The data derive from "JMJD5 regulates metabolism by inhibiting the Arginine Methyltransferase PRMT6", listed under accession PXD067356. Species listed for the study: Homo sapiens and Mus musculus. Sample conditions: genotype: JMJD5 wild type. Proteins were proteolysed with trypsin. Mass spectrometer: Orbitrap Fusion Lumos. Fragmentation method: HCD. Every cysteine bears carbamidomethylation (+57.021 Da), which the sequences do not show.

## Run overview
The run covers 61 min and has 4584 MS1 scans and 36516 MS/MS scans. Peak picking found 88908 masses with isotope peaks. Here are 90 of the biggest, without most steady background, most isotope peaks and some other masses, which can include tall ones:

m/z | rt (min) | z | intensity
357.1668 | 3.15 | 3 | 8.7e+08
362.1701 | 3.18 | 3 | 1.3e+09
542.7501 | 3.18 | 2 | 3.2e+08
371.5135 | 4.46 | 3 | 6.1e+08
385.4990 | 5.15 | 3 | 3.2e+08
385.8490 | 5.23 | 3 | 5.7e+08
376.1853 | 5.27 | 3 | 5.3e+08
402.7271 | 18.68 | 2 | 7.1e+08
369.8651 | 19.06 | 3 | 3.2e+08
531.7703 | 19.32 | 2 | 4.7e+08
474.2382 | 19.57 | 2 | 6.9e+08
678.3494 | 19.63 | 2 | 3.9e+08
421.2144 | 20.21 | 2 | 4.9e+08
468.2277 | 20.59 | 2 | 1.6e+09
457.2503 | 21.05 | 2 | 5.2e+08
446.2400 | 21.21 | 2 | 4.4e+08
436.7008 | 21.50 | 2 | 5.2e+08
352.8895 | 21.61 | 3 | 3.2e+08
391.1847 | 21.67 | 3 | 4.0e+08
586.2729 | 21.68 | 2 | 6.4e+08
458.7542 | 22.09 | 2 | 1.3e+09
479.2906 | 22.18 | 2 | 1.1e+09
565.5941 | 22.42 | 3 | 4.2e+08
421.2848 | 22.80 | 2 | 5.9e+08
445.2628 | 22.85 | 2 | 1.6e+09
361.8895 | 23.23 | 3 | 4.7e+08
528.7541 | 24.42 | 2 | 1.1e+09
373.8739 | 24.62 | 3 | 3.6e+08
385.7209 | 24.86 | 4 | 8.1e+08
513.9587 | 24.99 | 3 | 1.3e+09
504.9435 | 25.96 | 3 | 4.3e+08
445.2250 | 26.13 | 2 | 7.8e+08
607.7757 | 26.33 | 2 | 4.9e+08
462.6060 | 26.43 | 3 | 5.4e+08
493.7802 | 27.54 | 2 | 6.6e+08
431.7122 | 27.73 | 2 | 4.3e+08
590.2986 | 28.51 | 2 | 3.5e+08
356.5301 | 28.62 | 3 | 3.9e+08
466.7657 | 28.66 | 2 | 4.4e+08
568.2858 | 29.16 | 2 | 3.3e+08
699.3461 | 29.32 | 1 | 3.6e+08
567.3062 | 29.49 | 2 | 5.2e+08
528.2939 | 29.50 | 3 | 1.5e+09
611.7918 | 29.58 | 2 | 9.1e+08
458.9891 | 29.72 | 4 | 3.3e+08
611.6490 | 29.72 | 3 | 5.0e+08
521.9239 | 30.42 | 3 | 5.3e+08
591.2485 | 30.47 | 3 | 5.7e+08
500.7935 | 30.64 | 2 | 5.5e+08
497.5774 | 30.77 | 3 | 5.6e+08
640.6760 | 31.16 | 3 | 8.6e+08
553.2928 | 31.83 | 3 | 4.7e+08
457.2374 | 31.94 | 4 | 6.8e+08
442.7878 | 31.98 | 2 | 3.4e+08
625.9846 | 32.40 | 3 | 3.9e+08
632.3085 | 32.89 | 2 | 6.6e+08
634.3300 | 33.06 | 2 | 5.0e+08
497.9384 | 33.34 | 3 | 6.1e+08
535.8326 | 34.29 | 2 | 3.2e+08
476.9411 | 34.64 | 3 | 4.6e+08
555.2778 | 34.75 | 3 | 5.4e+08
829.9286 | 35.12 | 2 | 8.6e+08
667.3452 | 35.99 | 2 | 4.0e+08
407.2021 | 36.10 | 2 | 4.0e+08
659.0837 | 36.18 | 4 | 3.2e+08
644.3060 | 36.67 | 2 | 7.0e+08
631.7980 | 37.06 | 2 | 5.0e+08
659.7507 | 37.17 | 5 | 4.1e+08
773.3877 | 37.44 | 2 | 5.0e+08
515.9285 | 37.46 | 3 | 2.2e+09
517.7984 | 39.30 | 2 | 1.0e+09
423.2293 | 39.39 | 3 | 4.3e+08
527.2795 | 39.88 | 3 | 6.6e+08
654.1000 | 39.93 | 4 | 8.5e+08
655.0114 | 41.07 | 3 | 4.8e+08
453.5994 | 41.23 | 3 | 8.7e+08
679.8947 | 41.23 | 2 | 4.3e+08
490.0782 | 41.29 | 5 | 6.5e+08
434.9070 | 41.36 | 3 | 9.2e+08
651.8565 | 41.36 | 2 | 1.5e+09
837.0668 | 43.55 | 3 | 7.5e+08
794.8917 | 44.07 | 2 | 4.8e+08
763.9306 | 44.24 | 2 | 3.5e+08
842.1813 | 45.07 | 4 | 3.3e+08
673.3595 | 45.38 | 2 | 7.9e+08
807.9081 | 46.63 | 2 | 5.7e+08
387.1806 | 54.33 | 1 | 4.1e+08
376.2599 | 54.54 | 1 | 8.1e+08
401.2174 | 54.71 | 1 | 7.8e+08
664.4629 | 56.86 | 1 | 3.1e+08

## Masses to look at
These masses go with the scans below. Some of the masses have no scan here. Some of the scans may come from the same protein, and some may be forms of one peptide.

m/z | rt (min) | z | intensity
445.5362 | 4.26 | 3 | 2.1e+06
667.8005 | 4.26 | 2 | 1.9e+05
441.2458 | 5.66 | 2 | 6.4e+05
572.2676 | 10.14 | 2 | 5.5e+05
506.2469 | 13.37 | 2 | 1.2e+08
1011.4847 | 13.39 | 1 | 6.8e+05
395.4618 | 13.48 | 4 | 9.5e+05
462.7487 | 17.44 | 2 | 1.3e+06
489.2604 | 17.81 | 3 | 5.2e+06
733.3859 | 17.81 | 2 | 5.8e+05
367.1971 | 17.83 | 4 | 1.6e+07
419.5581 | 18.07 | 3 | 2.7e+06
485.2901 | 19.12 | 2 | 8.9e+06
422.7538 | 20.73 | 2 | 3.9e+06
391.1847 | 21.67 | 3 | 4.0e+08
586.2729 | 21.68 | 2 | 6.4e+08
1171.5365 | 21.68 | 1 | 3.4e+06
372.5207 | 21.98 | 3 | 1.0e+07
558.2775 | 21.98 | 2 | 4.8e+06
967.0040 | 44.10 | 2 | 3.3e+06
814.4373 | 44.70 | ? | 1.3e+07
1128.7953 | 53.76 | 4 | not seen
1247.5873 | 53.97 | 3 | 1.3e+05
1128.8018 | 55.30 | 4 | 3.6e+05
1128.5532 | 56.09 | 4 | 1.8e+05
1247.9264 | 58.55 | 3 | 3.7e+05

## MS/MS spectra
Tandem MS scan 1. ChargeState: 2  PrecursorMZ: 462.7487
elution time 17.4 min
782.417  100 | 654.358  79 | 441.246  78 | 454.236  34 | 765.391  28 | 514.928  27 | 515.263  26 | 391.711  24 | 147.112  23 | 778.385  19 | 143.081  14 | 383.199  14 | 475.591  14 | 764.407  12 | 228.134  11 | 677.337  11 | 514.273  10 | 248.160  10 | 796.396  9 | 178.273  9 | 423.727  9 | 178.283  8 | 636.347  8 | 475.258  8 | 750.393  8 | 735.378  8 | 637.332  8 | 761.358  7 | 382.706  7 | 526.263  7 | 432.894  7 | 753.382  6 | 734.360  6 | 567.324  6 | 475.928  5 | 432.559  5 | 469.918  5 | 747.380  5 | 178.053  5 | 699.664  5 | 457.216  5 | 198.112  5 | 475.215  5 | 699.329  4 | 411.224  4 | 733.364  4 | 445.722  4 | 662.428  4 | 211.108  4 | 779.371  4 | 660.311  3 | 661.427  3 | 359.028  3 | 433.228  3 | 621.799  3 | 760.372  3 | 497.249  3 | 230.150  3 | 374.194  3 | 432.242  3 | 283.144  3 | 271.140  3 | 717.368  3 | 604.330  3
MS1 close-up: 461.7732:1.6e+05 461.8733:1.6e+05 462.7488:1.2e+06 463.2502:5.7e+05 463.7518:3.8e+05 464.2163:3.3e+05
Peak identities: 782.417 = y6, 654.358 = y5, 454.236 = precursor-NH3 2+, 765.391 = y6-NH3, 391.711 = y6 2+, 147.112 = y1, 778.385 = b6, 143.081 = b1, 383.199 = y6-NH3 2+, 764.407 = y6-H2O, 677.337 = b5, 514.273 = b4, 248.160 = y2, 636.347 = y5-H2O, 750.393 = a6, 637.332 = y5-NH3, 761.358 = b6-NH3, 382.706 = y6-H2O 2+, 567.324 = y4, 411.224 = y3, 660.311 = b5-NH3, 760.372 = b6-H2O, 497.249 = b4-NH3, 230.150 = y2-H2O, 271.140 = b2
Sequence: [+43.0058]-VQSRYTK
Certainty: 0.90
Protein: Zinc finger protein 638 (ZNF638, Q14966)

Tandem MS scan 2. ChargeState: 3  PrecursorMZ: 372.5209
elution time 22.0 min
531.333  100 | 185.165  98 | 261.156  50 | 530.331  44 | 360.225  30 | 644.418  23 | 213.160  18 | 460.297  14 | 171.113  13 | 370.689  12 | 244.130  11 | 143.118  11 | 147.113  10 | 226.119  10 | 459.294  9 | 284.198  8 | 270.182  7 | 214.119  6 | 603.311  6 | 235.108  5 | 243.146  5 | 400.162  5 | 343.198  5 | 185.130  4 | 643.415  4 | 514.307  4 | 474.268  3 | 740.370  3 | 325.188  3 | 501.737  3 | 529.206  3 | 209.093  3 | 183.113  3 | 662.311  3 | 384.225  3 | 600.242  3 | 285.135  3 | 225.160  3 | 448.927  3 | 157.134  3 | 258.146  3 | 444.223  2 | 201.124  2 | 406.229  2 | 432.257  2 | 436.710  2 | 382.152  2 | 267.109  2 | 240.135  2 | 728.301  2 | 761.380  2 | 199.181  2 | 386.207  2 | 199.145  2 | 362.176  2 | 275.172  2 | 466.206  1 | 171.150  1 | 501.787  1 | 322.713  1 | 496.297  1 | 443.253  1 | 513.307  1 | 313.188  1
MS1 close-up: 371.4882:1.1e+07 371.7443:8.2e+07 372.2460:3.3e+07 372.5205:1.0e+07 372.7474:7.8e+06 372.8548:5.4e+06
Peak identities: 370.689 = y6 2+, 147.113 = y1, 603.311 = y5, 474.268 = y4, 740.370 = y6, 501.737 = y8 2+, 258.146 = y2-NH3, 444.223 = y7 2+, 201.124 = a2, 386.207 = y3-NH3, 362.176 = y6-NH3 2+, 275.172 = y2
Sequence: LDFHEAQQK
Certainty: 0.90
Protein: Zinc finger protein 638 (ZNF638, Q14966)
Probable second peptide in the scan: VIAVVNK, 2+, precursor 371.74. Ions: 213.160 = b2, 261.156 = y2, 284.198 = b3, 360.225 = y3, 459.294 = y4, 530.331 = y5, 643.415 = y6

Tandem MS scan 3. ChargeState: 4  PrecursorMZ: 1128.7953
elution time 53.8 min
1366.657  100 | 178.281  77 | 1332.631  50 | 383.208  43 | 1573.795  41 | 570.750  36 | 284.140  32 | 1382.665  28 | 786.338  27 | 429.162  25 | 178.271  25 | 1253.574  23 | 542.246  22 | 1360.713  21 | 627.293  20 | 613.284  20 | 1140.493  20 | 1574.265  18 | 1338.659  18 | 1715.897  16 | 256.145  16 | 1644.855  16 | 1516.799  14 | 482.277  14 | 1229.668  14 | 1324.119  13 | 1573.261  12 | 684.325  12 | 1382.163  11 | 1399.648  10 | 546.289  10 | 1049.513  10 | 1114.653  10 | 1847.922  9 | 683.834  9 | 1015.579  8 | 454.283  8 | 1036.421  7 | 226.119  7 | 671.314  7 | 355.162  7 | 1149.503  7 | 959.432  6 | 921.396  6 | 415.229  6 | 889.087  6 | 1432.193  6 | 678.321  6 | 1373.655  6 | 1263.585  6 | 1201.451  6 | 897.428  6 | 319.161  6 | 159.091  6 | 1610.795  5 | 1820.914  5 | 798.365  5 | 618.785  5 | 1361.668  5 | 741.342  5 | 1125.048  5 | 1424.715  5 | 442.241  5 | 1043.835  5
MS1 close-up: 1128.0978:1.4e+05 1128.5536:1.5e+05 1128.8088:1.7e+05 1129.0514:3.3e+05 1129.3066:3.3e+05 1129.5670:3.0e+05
Peak identities: 1366.657 = b12, 383.208 = int PWV, 570.750 = b10 2+, 1382.665 = y25 2+, 786.338 = b7, 1253.574 = b11, 627.293 = b11 2+, 1140.493 = b10, 1338.659 = a12, 482.277 = int PWVV, 1324.119 = y24-H2O 2+, 1399.648 = y12, 546.289 = y5, 1049.513 = y28 3+, 1847.922 = b16, 683.834 = b12 2+, 1036.421 = y9, 671.314 = b6, 355.162 = int PQE, 1149.503 = y10, 921.396 = y8, 889.087 = y24 3+, 1432.193 = y26 2+, 1373.655 = y25-H2O 2+, 319.161 = y3, 159.091 = imm(W), 618.785 = b11-NH3 2+, 442.241 = int DGRL
Sequence: DNDGRLDPQELLPWVVPNN[+0.9840]QGIAQEEALHLIDEMDLNGDK
Certainty: 0.30
Other contenders: DNDGRLDPQELLPWVVPN[+0.9840]NQGIAQEEALHLIDEMDLNGDK - 0.30; DNDGRLDPQELLPWVVPNNQGIAQEEALHLIDEMDLNGDK picked at isotope +1 - 0.15; DNDGRLDPQELLPWVVPNNQ[+0.9840]GIAQEEALHLIDEMDLNGDK - 0.05
Protein: Reticulocalbin-2 (RCN2, Q14257), if the peptide is right

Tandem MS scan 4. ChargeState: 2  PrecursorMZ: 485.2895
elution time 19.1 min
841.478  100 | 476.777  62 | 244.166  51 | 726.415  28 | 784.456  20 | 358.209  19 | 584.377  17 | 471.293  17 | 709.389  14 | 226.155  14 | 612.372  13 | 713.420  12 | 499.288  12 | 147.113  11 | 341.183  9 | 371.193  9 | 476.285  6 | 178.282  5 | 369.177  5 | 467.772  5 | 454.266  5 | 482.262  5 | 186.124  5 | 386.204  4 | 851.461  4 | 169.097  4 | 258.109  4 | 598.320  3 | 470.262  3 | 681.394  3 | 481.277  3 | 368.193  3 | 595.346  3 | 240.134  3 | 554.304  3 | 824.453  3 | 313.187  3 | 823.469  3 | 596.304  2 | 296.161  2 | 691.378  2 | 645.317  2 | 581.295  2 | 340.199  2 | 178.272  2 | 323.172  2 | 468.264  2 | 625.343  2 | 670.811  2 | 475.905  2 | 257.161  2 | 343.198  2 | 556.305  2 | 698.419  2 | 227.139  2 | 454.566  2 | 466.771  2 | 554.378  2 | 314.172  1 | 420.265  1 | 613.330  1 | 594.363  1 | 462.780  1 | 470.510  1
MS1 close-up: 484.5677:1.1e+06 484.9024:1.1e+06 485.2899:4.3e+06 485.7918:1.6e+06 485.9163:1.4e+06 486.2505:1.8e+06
Peak identities: 841.478 = y8, 476.777 = precursor-NH3 2+, 244.166 = y2, 726.415 = b7, 784.456 = y7, 358.209 = y3, 584.377 = y5, 471.293 = y4, 709.389 = b7-NH3, 226.155 = y2-H2O, 612.372 = b6, 713.420 = y6, 499.288 = b5, 147.113 = y1, 341.183 = y3-NH3, 371.193 = int GAEI, 476.285 = precursor-H2O 2+, 369.177 = b4-NH3, 454.266 = y4-NH3, 482.262 = b5-NH3, 186.124 = b2, 386.204 = b4, 169.097 = b2-NH3, 258.109 = int GAE, 470.262 = int EIIN, 481.277 = b5-H2O, 368.193 = b4-H2O, 595.346 = b6-NH3, 240.134 = b3-NH3, 824.453 = y8-NH3, 823.469 = b8, 296.161 = int AEI-H2O, 340.199 = y3-H2O, 257.161 = b3, 698.419 = a7, 227.139 = y2-NH3, 314.172 = int AEI, 594.363 = b6-H2O
Sequence: KGAEIINPK
Certainty: 0.99
Protein: Zinc finger protein 638 (ZNF638, Q14966)

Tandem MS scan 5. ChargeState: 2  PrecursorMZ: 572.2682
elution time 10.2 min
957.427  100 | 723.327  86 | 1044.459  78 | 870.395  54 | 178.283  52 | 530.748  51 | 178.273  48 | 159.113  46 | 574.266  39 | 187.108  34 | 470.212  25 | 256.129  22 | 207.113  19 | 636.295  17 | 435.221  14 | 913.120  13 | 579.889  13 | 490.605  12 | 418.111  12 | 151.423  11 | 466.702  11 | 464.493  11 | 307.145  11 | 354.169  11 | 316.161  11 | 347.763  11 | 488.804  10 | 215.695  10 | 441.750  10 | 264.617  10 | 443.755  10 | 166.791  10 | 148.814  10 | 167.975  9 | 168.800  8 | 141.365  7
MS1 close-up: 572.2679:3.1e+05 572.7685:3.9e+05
Peak identities: 957.427 = y9, 723.327 = y7, 1044.459 = y10, 870.395 = y8, 159.113 = a2, 187.108 = b2, 470.212 = y9-H2O 2+, 256.129 = b3-H2O, 636.295 = y6, 435.221 = y4
Sequence: VSSFSNSSSNK
Certainty: 0.99
Protein: Zinc finger protein 318 (ZNF318, Q5VUA4)

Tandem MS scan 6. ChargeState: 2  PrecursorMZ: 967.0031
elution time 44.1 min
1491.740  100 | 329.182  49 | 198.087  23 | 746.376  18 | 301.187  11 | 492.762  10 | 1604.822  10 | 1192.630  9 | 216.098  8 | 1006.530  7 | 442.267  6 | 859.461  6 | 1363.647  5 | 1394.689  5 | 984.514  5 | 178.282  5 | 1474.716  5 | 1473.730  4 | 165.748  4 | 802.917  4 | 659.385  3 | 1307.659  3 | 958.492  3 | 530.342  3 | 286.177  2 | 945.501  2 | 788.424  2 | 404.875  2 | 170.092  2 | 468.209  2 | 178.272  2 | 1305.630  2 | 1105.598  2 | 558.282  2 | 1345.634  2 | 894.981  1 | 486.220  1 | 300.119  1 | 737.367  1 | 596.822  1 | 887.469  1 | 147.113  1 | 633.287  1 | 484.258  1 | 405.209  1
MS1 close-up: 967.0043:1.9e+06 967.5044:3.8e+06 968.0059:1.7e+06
Peak identities: 1491.740 = y13, 329.182 = b3, 198.087 = b2-H2O, 746.376 = y13 2+, 301.187 = a3, 1604.822 = y14, 1192.630 = y10, 216.098 = b2, 1006.530 = y8, 442.267 = b4, 859.461 = y7, 1394.689 = y12, 1474.716 = y13-NH3, 1473.730 = y13-H2O, 802.917 = y14 2+, 659.385 = y5, 1307.659 = y11, 958.492 = precursor-NH3 2+, 530.342 = y4, 788.424 = y6, 1105.598 = y9, 894.981 = y16 2+, 486.220 = int PSDSV, 300.119 = int PSD, 737.367 = y13-H2O 2+, 596.822 = y10 2+, 147.113 = y1, 633.287 = int PSDSVF
Sequence: [+43.0058]-TALLPSDSVFAEERNLK
Certainty: 0.90
Protein: Zinc finger protein 638 (ZNF638, Q14966)

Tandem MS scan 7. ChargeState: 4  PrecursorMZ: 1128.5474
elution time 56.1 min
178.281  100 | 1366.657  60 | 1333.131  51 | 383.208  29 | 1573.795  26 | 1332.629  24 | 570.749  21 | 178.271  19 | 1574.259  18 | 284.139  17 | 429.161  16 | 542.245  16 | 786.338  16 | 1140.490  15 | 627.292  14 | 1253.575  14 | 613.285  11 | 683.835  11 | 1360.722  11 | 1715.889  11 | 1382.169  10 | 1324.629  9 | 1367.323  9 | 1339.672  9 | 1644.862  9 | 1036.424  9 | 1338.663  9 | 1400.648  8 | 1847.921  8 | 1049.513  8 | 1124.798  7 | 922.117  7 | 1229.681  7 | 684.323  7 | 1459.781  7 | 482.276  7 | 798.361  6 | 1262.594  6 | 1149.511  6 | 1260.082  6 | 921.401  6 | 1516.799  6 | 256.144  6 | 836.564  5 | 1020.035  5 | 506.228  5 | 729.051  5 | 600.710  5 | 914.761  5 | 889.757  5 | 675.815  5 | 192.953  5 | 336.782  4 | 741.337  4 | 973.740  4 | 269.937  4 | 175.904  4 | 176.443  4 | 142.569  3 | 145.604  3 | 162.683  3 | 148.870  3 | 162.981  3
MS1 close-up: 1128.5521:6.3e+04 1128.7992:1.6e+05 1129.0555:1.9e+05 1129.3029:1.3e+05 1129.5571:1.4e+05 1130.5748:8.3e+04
Peak identities: 1366.657 = b12, 1333.131 = y24 2+ isotope, 383.208 = int PWV, 1332.629 = y24 2+, 570.749 = b10 2+, 786.338 = b7, 1140.490 = b10, 627.292 = b11 2+, 1253.575 = b11, 683.835 = b12 2+, 1382.169 = y25 2+, 1339.672 = a12 isotope, 1036.424 = y9, 1338.663 = a12, 1847.921 = b16, 482.276 = int PWVV, 1262.594 = y11, 1149.511 = y10, 921.401 = y8, 506.228 = b9 2+
Sequence: DNDGRLDPQELLPWVVPNNQGIAQEEALHLIDEMDLNGDK
Certainty: 0.90
Protein: Reticulocalbin-2 (RCN2, Q14257)

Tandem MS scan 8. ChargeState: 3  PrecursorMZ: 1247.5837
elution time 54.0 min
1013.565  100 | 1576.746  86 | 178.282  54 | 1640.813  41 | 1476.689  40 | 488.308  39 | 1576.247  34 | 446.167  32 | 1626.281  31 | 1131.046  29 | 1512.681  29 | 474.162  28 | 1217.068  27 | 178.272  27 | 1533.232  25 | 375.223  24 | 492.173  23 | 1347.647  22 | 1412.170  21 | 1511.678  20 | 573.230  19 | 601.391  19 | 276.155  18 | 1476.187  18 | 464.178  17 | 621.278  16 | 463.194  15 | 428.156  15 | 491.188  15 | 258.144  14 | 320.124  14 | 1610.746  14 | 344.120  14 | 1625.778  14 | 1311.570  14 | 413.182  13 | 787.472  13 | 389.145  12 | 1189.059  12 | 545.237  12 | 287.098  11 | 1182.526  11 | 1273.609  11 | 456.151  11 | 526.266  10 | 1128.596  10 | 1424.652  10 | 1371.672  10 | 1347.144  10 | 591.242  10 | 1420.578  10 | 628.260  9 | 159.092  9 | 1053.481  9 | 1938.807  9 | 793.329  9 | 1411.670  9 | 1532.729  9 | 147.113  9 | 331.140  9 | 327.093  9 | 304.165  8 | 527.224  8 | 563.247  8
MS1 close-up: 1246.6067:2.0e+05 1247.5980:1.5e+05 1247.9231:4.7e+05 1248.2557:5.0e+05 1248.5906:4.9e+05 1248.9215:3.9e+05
Peak identities: 1013.565 = y8, 1576.746 = y26 2+ isotope, 1640.813 = y14, 1476.689 = y24 2+ isotope, 488.308 = y4, 1576.247 = y26 2+, 1626.281 = y27 2+ isotope, 1131.046 = y18 2+, 474.162 = b5-NH3, 1217.068 = y20 2+, 1533.232 = y25 2+ isotope, 375.223 = y3, 1347.647 = y22 2+ isotope, 1412.170 = y23 2+ isotope, 573.230 = b6-NH3, 601.391 = y5, 276.155 = y2, 1476.187 = y24 2+, 621.278 = int DYRW, 463.194 = a5, 491.188 = b5, 258.144 = y2-H2O, 320.124 = int DGF, 344.120 = b4, 1625.778 = y27 2+, 413.182 = int PEW, 787.472 = y6, 287.098 = b3, 1273.609 = y21 2+, 526.266 = int PEWI, 1128.596 = y9, 1371.672 = y11, 1347.144 = y22 2+, 628.260 = int PTANED, 159.092 = imm(W), 1411.670 = y23 2+, 1532.729 = y25 2+, 147.113 = y1, 327.093 = b4-NH3, 304.165 = int GFV
Sequence: NGDGFVSLEEFLGDYRWDPTANEDPEWILVEK
Certainty: 0.99
Protein: Reticulocalbin-2 (RCN2, Q14257)

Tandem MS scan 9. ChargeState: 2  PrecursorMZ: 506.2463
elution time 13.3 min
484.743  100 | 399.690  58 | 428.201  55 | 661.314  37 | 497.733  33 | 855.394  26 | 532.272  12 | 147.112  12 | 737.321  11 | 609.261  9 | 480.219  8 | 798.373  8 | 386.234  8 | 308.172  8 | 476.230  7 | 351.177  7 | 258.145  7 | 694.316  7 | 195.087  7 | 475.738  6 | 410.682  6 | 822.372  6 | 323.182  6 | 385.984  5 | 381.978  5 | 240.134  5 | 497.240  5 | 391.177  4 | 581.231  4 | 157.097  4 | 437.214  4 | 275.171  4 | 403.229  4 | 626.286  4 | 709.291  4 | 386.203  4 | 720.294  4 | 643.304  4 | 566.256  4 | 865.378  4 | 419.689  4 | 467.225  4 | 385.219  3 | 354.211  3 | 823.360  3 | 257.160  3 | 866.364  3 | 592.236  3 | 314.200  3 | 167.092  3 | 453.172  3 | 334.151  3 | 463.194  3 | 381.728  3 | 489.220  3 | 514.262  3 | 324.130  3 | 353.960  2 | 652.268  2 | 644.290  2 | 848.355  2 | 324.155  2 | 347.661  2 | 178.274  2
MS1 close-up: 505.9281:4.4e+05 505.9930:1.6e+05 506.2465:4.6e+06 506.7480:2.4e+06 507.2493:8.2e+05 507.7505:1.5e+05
Peak identities: 399.690 = y6 2+, 428.201 = y7 2+, 661.314 = y5, 497.733 = precursor-NH3 2+, 855.394 = y7, 532.272 = y4, 147.112 = y1, 737.321 = b6, 609.261 = b5, 480.219 = b4, 798.373 = y6, 351.177 = b3, 258.145 = y2-NH3, 195.087 = int GH, 323.182 = a3, 497.240 = precursor-H2O 2+, 391.177 = y6-NH3 2+, 157.097 = b1, 275.171 = y2, 403.229 = y3, 386.203 = y3-NH3, 720.294 = b6-NH3, 643.304 = y5-H2O, 865.378 = b7, 419.689 = y7-NH3 2+, 385.219 = y3-H2O, 257.160 = y2-H2O, 167.092 = int GH-CO, 453.172 = int GHEE, 514.262 = y4-H2O, 324.130 = int GHE, 644.290 = y5-NH3, 848.355 = b7-NH3
Sequence: [+43.0058]-LGHEEQQK
Certainty: 0.90
Protein: Reticulocalbin-2 (RCN2, Q14257)

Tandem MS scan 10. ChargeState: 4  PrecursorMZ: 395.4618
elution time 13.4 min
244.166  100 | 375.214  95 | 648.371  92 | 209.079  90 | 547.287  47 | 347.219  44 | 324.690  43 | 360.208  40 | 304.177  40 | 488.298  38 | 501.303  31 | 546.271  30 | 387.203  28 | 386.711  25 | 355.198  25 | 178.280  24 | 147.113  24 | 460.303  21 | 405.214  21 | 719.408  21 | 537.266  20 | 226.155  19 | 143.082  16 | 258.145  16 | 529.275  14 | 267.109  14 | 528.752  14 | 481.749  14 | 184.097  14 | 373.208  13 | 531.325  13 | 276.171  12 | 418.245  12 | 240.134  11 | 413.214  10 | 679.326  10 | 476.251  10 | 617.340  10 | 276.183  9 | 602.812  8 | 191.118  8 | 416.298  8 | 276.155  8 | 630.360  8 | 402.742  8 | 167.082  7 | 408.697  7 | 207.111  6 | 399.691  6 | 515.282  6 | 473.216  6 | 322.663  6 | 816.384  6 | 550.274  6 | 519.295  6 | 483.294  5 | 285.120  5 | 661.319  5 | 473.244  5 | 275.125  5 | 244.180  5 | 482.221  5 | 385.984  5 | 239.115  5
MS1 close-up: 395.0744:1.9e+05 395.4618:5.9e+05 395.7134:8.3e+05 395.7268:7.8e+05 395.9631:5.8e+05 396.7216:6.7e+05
Peak identities: 375.214 = b3, 347.219 = a3, 304.177 = b2, 488.298 = b4, 546.271 = y8 2+, 147.113 = y1, 460.303 = a4, 537.266 = y8-H2O 2+, 258.145 = y2-H2O, 481.749 = y7 2+, 184.097 = y4 3+, 413.214 = y3, 617.340 = b5, 276.183 = a2, 602.812 = y9 2+, 276.155 = y2, 207.111 = y3 2+, 515.282 = b8 2+, 550.274 = y4
Sequence: RFALEQQRHHEK
Certainty: 0.99
Protein: Nucleolar protein 14 (NOP14, P78316)
Probable second peptide in the scan: AAFKEPK, 2+, precursor 395.73. Ions: 143.082 = b2, 244.166 = y2, 373.208 = y3, 418.245 = b4, 501.303 = y4, 547.287 = b5, 648.371 = y5, 719.408 = y6

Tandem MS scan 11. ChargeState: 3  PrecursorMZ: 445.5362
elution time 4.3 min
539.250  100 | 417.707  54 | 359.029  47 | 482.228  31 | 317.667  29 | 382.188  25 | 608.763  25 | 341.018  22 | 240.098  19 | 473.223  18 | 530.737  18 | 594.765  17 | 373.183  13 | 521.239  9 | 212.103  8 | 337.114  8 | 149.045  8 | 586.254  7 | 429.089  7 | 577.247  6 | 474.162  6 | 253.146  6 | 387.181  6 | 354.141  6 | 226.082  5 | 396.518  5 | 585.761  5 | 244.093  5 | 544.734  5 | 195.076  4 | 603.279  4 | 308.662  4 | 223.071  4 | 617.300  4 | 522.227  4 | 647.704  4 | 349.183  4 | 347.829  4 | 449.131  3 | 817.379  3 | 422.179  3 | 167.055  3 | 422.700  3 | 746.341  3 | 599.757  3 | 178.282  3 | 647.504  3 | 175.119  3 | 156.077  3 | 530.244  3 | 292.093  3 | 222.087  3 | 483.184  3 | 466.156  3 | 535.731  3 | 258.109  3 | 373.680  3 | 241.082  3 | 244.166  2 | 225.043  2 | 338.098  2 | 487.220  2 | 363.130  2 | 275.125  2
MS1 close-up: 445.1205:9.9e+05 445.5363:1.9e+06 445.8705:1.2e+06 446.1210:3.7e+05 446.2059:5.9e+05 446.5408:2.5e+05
Peak identities: 539.250 = y9 2+, 417.707 = y7 2+, 482.228 = y8 2+, 317.667 = y5 2+, 382.188 = y6 2+, 240.098 = b2-H2O, 473.223 = y8-H2O 2+, 530.737 = y9-NH3 2+, 594.765 = y10-NH3 2+, 373.183 = y6-H2O 2+, 253.146 = y4 2+, 354.141 = b3-H2O, 226.082 = int NE-H2O, 244.093 = int NE, 603.279 = y10 2+, 308.662 = y5-H2O 2+, 617.300 = y5-NH3, 349.183 = y3, 817.379 = y7-NH3, 746.341 = y6-NH3, 175.119 = y1, 530.244 = y9-H2O 2+, 483.184 = b4-H2O, 258.109 = b2, 241.082 = b2-NH3
Sequence: EQNEAEERSSR
Certainty: 0.99
Protein: Zinc finger protein 638 (ZNF638, Q14966)

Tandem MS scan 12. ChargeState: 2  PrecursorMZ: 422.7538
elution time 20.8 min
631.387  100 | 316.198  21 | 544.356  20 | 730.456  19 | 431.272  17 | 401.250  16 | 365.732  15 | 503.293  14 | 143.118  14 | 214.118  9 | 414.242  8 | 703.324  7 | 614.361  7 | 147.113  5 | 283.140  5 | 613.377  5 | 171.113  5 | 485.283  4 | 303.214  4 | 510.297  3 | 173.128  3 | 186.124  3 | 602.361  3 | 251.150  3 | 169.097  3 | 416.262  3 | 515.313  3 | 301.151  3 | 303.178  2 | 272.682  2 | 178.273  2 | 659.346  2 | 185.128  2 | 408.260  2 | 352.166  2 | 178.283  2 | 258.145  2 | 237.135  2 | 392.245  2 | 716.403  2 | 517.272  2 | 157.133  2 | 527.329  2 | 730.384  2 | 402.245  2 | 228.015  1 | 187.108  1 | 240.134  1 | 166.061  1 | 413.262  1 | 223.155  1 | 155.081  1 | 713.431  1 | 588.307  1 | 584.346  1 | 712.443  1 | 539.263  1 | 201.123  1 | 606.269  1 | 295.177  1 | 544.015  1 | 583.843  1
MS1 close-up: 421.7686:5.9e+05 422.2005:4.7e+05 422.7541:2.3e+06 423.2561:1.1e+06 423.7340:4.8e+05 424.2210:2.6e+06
Peak identities: 631.387 = y5, 316.198 = y5 2+, 544.356 = y4, 730.456 = y6, 431.272 = y3, 365.732 = y6 2+, 214.118 = b2, 614.361 = y5-NH3, 147.113 = y1, 283.140 = b3-H2O, 613.377 = y5-H2O, 485.283 = int SLQR, 303.214 = y2, 173.128 = int SL-CO, 186.124 = a2, 169.097 = int VS-H2O, 301.151 = b3, 272.682 = y4 2+, 527.329 = y4-NH3, 187.108 = int VS, 413.262 = y3-H2O, 713.431 = y6-NH3, 712.443 = y6-H2O, 201.123 = int SL
Sequence: [+43.0058]-AVSLQRK
Certainty: 0.90
Protein: Zinc finger protein 638 (ZNF638, Q14966)

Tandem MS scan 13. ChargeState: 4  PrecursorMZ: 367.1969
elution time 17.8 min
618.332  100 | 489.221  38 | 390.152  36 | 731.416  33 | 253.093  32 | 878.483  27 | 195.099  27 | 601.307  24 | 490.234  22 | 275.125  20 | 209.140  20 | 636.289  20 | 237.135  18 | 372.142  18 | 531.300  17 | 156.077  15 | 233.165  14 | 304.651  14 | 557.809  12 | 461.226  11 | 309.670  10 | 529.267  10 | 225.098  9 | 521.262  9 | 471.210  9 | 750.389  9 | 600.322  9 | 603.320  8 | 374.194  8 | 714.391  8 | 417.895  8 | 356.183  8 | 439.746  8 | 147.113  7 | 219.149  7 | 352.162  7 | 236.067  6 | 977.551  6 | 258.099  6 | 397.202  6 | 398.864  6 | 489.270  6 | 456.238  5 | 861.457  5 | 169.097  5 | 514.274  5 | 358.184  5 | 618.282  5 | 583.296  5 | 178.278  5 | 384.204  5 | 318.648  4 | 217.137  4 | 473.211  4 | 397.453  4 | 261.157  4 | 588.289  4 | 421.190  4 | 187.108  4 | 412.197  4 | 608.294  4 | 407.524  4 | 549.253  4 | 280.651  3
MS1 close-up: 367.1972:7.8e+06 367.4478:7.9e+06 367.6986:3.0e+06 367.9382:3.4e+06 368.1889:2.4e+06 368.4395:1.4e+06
Peak identities: 618.332 = y5, 489.221 = b4, 390.152 = int DHH, 731.416 = y6, 253.093 = int DH, 878.483 = y7, 601.307 = y5-NH3, 275.125 = int HH, 209.140 = int HV-CO, 237.135 = int HV, 531.300 = y4, 557.809 = y9 2+, 461.226 = a4, 309.670 = y5 2+, 225.098 = int DH-CO, 521.262 = int HHVF, 471.210 = b4-H2O, 600.322 = y5-H2O, 374.194 = int HHV, 714.391 = y6-NH3, 417.895 = y10 3+, 439.746 = y7 2+, 147.113 = y1, 352.162 = b3, 977.551 = y8, 456.238 = y11 3+, 861.457 = y7-NH3, 514.274 = y4-NH3, 358.184 = int SNR, 384.204 = int HVF, 261.157 = y2, 588.289 = b5, 187.108 = a2
Sequence: VDHHVFISNRNK
Certainty: 0.99
Protein: Zinc finger protein 638 (ZNF638, Q14966)

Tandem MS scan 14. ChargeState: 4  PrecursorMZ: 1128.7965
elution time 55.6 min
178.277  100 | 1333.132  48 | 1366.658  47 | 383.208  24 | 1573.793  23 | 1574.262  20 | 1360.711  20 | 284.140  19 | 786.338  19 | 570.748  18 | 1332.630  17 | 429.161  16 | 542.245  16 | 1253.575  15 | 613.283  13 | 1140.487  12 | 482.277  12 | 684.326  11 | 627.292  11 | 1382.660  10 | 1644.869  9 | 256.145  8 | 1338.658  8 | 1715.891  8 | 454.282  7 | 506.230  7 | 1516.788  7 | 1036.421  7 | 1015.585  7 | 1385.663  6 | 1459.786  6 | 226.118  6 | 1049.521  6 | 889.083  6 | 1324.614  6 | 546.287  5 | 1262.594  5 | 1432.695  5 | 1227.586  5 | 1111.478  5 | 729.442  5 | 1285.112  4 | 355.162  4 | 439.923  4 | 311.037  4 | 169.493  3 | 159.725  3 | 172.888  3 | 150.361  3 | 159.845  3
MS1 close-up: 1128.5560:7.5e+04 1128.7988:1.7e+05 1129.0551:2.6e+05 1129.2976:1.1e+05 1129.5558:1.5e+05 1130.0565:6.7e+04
Peak identities: 1333.132 = y24 2+, 1366.658 = b12, 383.208 = int PWV, 786.338 = b7, 570.748 = b10 2+, 1253.575 = b11, 1140.487 = b10, 482.277 = int PWVV, 627.292 = b11 2+, 1382.660 = y25 2+, 1338.658 = a12, 506.230 = b9 2+, 1036.421 = y9, 1049.521 = y28 3+, 889.083 = y24 3+, 1324.614 = y24-NH3 2+, 546.287 = y5, 1262.594 = y11, 1227.586 = y22 2+, 355.162 = int PQE
Sequence: DNDGRLDPQELLPWVVPNN[+0.9840]QGIAQEEALHLIDEMDLNGDK
Certainty: 0.40
Other contenders: DNDGRLDPQELLPWVVPN[+0.9840]NQGIAQEEALHLIDEMDLNGDK - 0.25; DNDGRLDPQELLPWVVPNNQ[+0.9840]GIAQEEALHLIDEMDLNGDK - 0.05; DNDGRLDPQELLPWVVPNNQGIAQ[+0.9840]EEALHLIDEMDLNGDK - 0.05
Positional isomers that this scan does not fully resolve.
Protein: Reticulocalbin-2 (RCN2, Q14257), if the peptide is right

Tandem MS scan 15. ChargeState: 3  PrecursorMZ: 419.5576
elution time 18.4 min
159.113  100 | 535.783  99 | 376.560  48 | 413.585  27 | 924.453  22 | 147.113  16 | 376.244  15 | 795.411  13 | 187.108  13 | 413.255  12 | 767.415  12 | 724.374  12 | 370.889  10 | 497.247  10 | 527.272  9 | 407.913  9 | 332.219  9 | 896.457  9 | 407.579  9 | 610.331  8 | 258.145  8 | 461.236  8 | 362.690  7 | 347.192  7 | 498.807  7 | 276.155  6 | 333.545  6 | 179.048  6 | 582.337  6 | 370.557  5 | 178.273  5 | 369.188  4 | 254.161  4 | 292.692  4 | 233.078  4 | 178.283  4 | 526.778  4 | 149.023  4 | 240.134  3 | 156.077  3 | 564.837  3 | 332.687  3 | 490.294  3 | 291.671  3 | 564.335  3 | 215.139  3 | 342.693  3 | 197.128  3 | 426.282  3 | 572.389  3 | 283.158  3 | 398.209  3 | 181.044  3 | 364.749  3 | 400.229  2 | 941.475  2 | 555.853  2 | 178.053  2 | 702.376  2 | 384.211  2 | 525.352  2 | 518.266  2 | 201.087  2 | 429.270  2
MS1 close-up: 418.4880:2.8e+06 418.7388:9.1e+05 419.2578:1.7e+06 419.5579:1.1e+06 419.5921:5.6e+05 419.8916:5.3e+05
Peak identities: 159.113 = a2, 535.783 = y9 2+, 147.113 = y1, 187.108 = b2, 724.374 = int PRDQIN, 497.247 = int PRDQ, 527.272 = y9-NH3 2+, 610.331 = int PRDQI, 258.145 = y2-H2O, 461.236 = y4, 347.192 = y3, 276.155 = y2, 369.188 = int PRD, 254.161 = int PR, 526.778 = y9-H2O 2+, 197.128 = int VP, 702.376 = y6, 201.087 = int AE
Sequence: SVPRDQINAEK
Certainty: 0.99
Protein: Zinc finger protein 638 (ZNF638, Q14966)

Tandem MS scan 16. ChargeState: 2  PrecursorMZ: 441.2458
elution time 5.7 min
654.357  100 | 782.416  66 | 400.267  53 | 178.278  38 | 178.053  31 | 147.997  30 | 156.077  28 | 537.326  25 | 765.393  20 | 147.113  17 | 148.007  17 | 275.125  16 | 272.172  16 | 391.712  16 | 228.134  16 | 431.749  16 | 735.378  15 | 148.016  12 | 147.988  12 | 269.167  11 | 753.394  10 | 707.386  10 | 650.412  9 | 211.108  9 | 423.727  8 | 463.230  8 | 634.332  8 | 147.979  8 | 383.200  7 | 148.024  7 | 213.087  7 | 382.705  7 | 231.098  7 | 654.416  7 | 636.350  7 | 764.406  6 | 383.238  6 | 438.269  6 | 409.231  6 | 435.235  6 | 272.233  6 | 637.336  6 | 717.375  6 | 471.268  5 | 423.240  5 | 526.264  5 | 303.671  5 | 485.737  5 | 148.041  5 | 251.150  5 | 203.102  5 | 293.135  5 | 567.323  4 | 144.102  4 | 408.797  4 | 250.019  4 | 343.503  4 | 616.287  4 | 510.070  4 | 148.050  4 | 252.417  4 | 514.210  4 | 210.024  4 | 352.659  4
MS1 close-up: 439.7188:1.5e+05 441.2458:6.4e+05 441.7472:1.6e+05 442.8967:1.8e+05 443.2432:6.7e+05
Relative to scan 1, this peptide measures about 43.01 Da lighter. Shared peaks include that scan's y1, y4, y5, y6 and y6 2+. Shifted by that mass: scan 1's b2 to 228.134, b4 to 471.268, b5 to 634.332, b6 to 735.378.
Peak identities: 654.357 = y5, 782.416 = y6, 765.393 = y6-NH3, 147.113 = y1, 391.712 = y6 2+, 228.134 = b2, 735.378 = b6, 707.386 = a6, 211.108 = b2-NH3, 634.332 = b5, 383.200 = y6-NH3 2+, 382.705 = y6-H2O 2+, 636.350 = y5-H2O, 764.406 = y6-H2O, 637.336 = y5-NH3, 717.375 = b6-H2O, 471.268 = b4, 567.323 = y4
Sequence: VQSRYTK
Certainty: 0.99
Protein: Zinc finger protein 638 (ZNF638, Q14966)

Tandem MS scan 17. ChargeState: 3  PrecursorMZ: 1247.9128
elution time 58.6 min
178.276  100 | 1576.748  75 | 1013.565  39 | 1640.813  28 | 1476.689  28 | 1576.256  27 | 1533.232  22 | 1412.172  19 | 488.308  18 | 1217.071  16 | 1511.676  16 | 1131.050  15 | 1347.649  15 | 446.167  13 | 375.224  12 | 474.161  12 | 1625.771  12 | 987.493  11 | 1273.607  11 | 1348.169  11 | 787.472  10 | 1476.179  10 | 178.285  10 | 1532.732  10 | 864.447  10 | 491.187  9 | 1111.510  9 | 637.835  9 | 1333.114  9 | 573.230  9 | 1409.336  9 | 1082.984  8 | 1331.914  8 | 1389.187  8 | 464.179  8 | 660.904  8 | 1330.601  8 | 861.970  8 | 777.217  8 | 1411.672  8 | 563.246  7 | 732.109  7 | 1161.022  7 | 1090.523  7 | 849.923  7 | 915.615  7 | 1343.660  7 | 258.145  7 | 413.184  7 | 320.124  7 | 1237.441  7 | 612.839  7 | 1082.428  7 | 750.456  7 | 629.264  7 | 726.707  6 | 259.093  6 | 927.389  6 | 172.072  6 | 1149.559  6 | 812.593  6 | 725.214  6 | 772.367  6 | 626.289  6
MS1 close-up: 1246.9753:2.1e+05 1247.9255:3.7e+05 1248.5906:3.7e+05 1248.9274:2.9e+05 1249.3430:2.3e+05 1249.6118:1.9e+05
Peak identities: no ion series assigned
Sequence: unassigned

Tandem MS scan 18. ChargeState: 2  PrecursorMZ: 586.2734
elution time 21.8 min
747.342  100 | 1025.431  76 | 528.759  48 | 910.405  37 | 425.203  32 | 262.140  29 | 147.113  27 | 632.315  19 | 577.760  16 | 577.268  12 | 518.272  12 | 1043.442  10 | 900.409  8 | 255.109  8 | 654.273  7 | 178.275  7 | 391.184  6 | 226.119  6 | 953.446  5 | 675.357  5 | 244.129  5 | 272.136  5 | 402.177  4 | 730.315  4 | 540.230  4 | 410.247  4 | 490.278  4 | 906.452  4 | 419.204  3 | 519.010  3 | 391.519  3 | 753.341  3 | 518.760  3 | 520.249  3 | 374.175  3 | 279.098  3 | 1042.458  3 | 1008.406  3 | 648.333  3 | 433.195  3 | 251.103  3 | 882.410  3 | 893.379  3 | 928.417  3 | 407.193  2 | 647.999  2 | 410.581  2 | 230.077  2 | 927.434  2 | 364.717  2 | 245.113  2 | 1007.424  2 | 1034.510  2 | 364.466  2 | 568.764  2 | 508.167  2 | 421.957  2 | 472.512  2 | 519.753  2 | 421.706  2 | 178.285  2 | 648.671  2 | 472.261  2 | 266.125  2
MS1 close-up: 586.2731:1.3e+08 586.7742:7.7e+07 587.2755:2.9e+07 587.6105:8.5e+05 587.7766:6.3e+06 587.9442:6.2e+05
Peak identities: 747.342 = b6, 1025.431 = b8, 528.759 = y8 2+, 910.405 = b7, 425.203 = y3, 262.140 = y2, 147.113 = y1, 632.315 = b5, 577.760 = precursor-NH3 2+, 577.268 = precursor-H2O 2+, 518.272 = b4, 900.409 = y7, 255.109 = b2-NH3, 654.273 = y5, 244.129 = y2-H2O, 272.136 = b2, 402.177 = b3-NH3, 730.315 = b6-NH3, 540.230 = y4, 490.278 = a4, 419.204 = b3, 753.341 = y6, 520.249 = y8-NH3 2+, 374.175 = b6 2+, 279.098 = int DY, 1008.406 = b8-NH3, 251.103 = int DY-CO, 882.410 = a7, 893.379 = b7-NH3, 407.193 = y3-H2O, 230.077 = int ND, 245.113 = y2-NH3, 1007.424 = b8-H2O, 508.167 = int NDYD, 519.753 = y8-H2O 2+
Sequence: DRFVNDYDK
Certainty: 0.99
Protein: Reticulocalbin-2 (RCN2, Q14257)

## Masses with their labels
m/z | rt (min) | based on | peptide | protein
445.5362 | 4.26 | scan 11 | EQNEAEERSSR | ZNF638
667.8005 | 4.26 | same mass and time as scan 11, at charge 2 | EQNEAEERSSR | ZNF638
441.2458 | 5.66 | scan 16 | VQSRYTK | ZNF638
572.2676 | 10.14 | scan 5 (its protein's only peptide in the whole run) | VSSFSNSSSNK | ZNF318 (rests on one peptide)
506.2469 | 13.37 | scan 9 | [+43.0058]-LGHEEQQK | RCN2
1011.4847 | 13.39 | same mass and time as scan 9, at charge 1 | [+43.0058]-LGHEEQQK | RCN2
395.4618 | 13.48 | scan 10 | RFALEQQRHHEK | NOP14
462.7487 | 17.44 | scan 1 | [+43.0058]-VQSRYTK | ZNF638
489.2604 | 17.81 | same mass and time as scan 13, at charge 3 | VDHHVFISNRNK | ZNF638
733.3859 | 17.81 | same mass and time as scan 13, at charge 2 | VDHHVFISNRNK | ZNF638
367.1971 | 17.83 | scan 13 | VDHHVFISNRNK | ZNF638
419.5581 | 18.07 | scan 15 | SVPRDQINAEK | ZNF638
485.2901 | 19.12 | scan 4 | KGAEIINPK | ZNF638
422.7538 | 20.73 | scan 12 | [+43.0058]-AVSLQRK | ZNF638
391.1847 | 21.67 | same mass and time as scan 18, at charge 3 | DRFVNDYDK | RCN2
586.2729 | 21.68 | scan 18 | DRFVNDYDK | RCN2
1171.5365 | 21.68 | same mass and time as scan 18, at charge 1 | DRFVNDYDK | RCN2
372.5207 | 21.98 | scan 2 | LDFHEAQQK | ZNF638
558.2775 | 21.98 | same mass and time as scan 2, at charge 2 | LDFHEAQQK | ZNF638
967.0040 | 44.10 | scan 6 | [+43.0058]-TALLPSDSVFAEERNLK | ZNF638
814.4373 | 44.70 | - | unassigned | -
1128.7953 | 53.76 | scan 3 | DNDGRLDPQELLPWVVPNN[+0.9840]QGIAQEEALHLIDEMDLNGDK (only a guess) | RCN2, if the peptide is right
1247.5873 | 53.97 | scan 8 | NGDGFVSLEEFLGDYRWDPTANEDPEWILVEK | RCN2
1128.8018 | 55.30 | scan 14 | DNDGRLDPQELLPWVVPNN[+0.9840]QGIAQEEALHLIDEMDLNGDK (only a guess) | RCN2, if the peptide is right
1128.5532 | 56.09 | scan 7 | DNDGRLDPQELLPWVVPNNQGIAQEEALHLIDEMDLNGDK | RCN2
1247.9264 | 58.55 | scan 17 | unassigned | -

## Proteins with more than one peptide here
- Scans 1, 2, 4, 6, 11, 12, 13, 15 and 16: 8 peptides of Zinc finger protein 638 (ZNF638, Q14966). These scans cover residues 87-95, 131-137, 659-665, 1034-1045, 1212-1237, 1420-1430 and 1968-1978 of its 1978 residues.
- Scans 7, 8, 9 and 18: 4 peptides of Reticulocalbin-2 (RCN2, Q14257). These scans cover residues 57-64 and 201-281 of its 317 residues. Scans 3 and 14 may belong here too.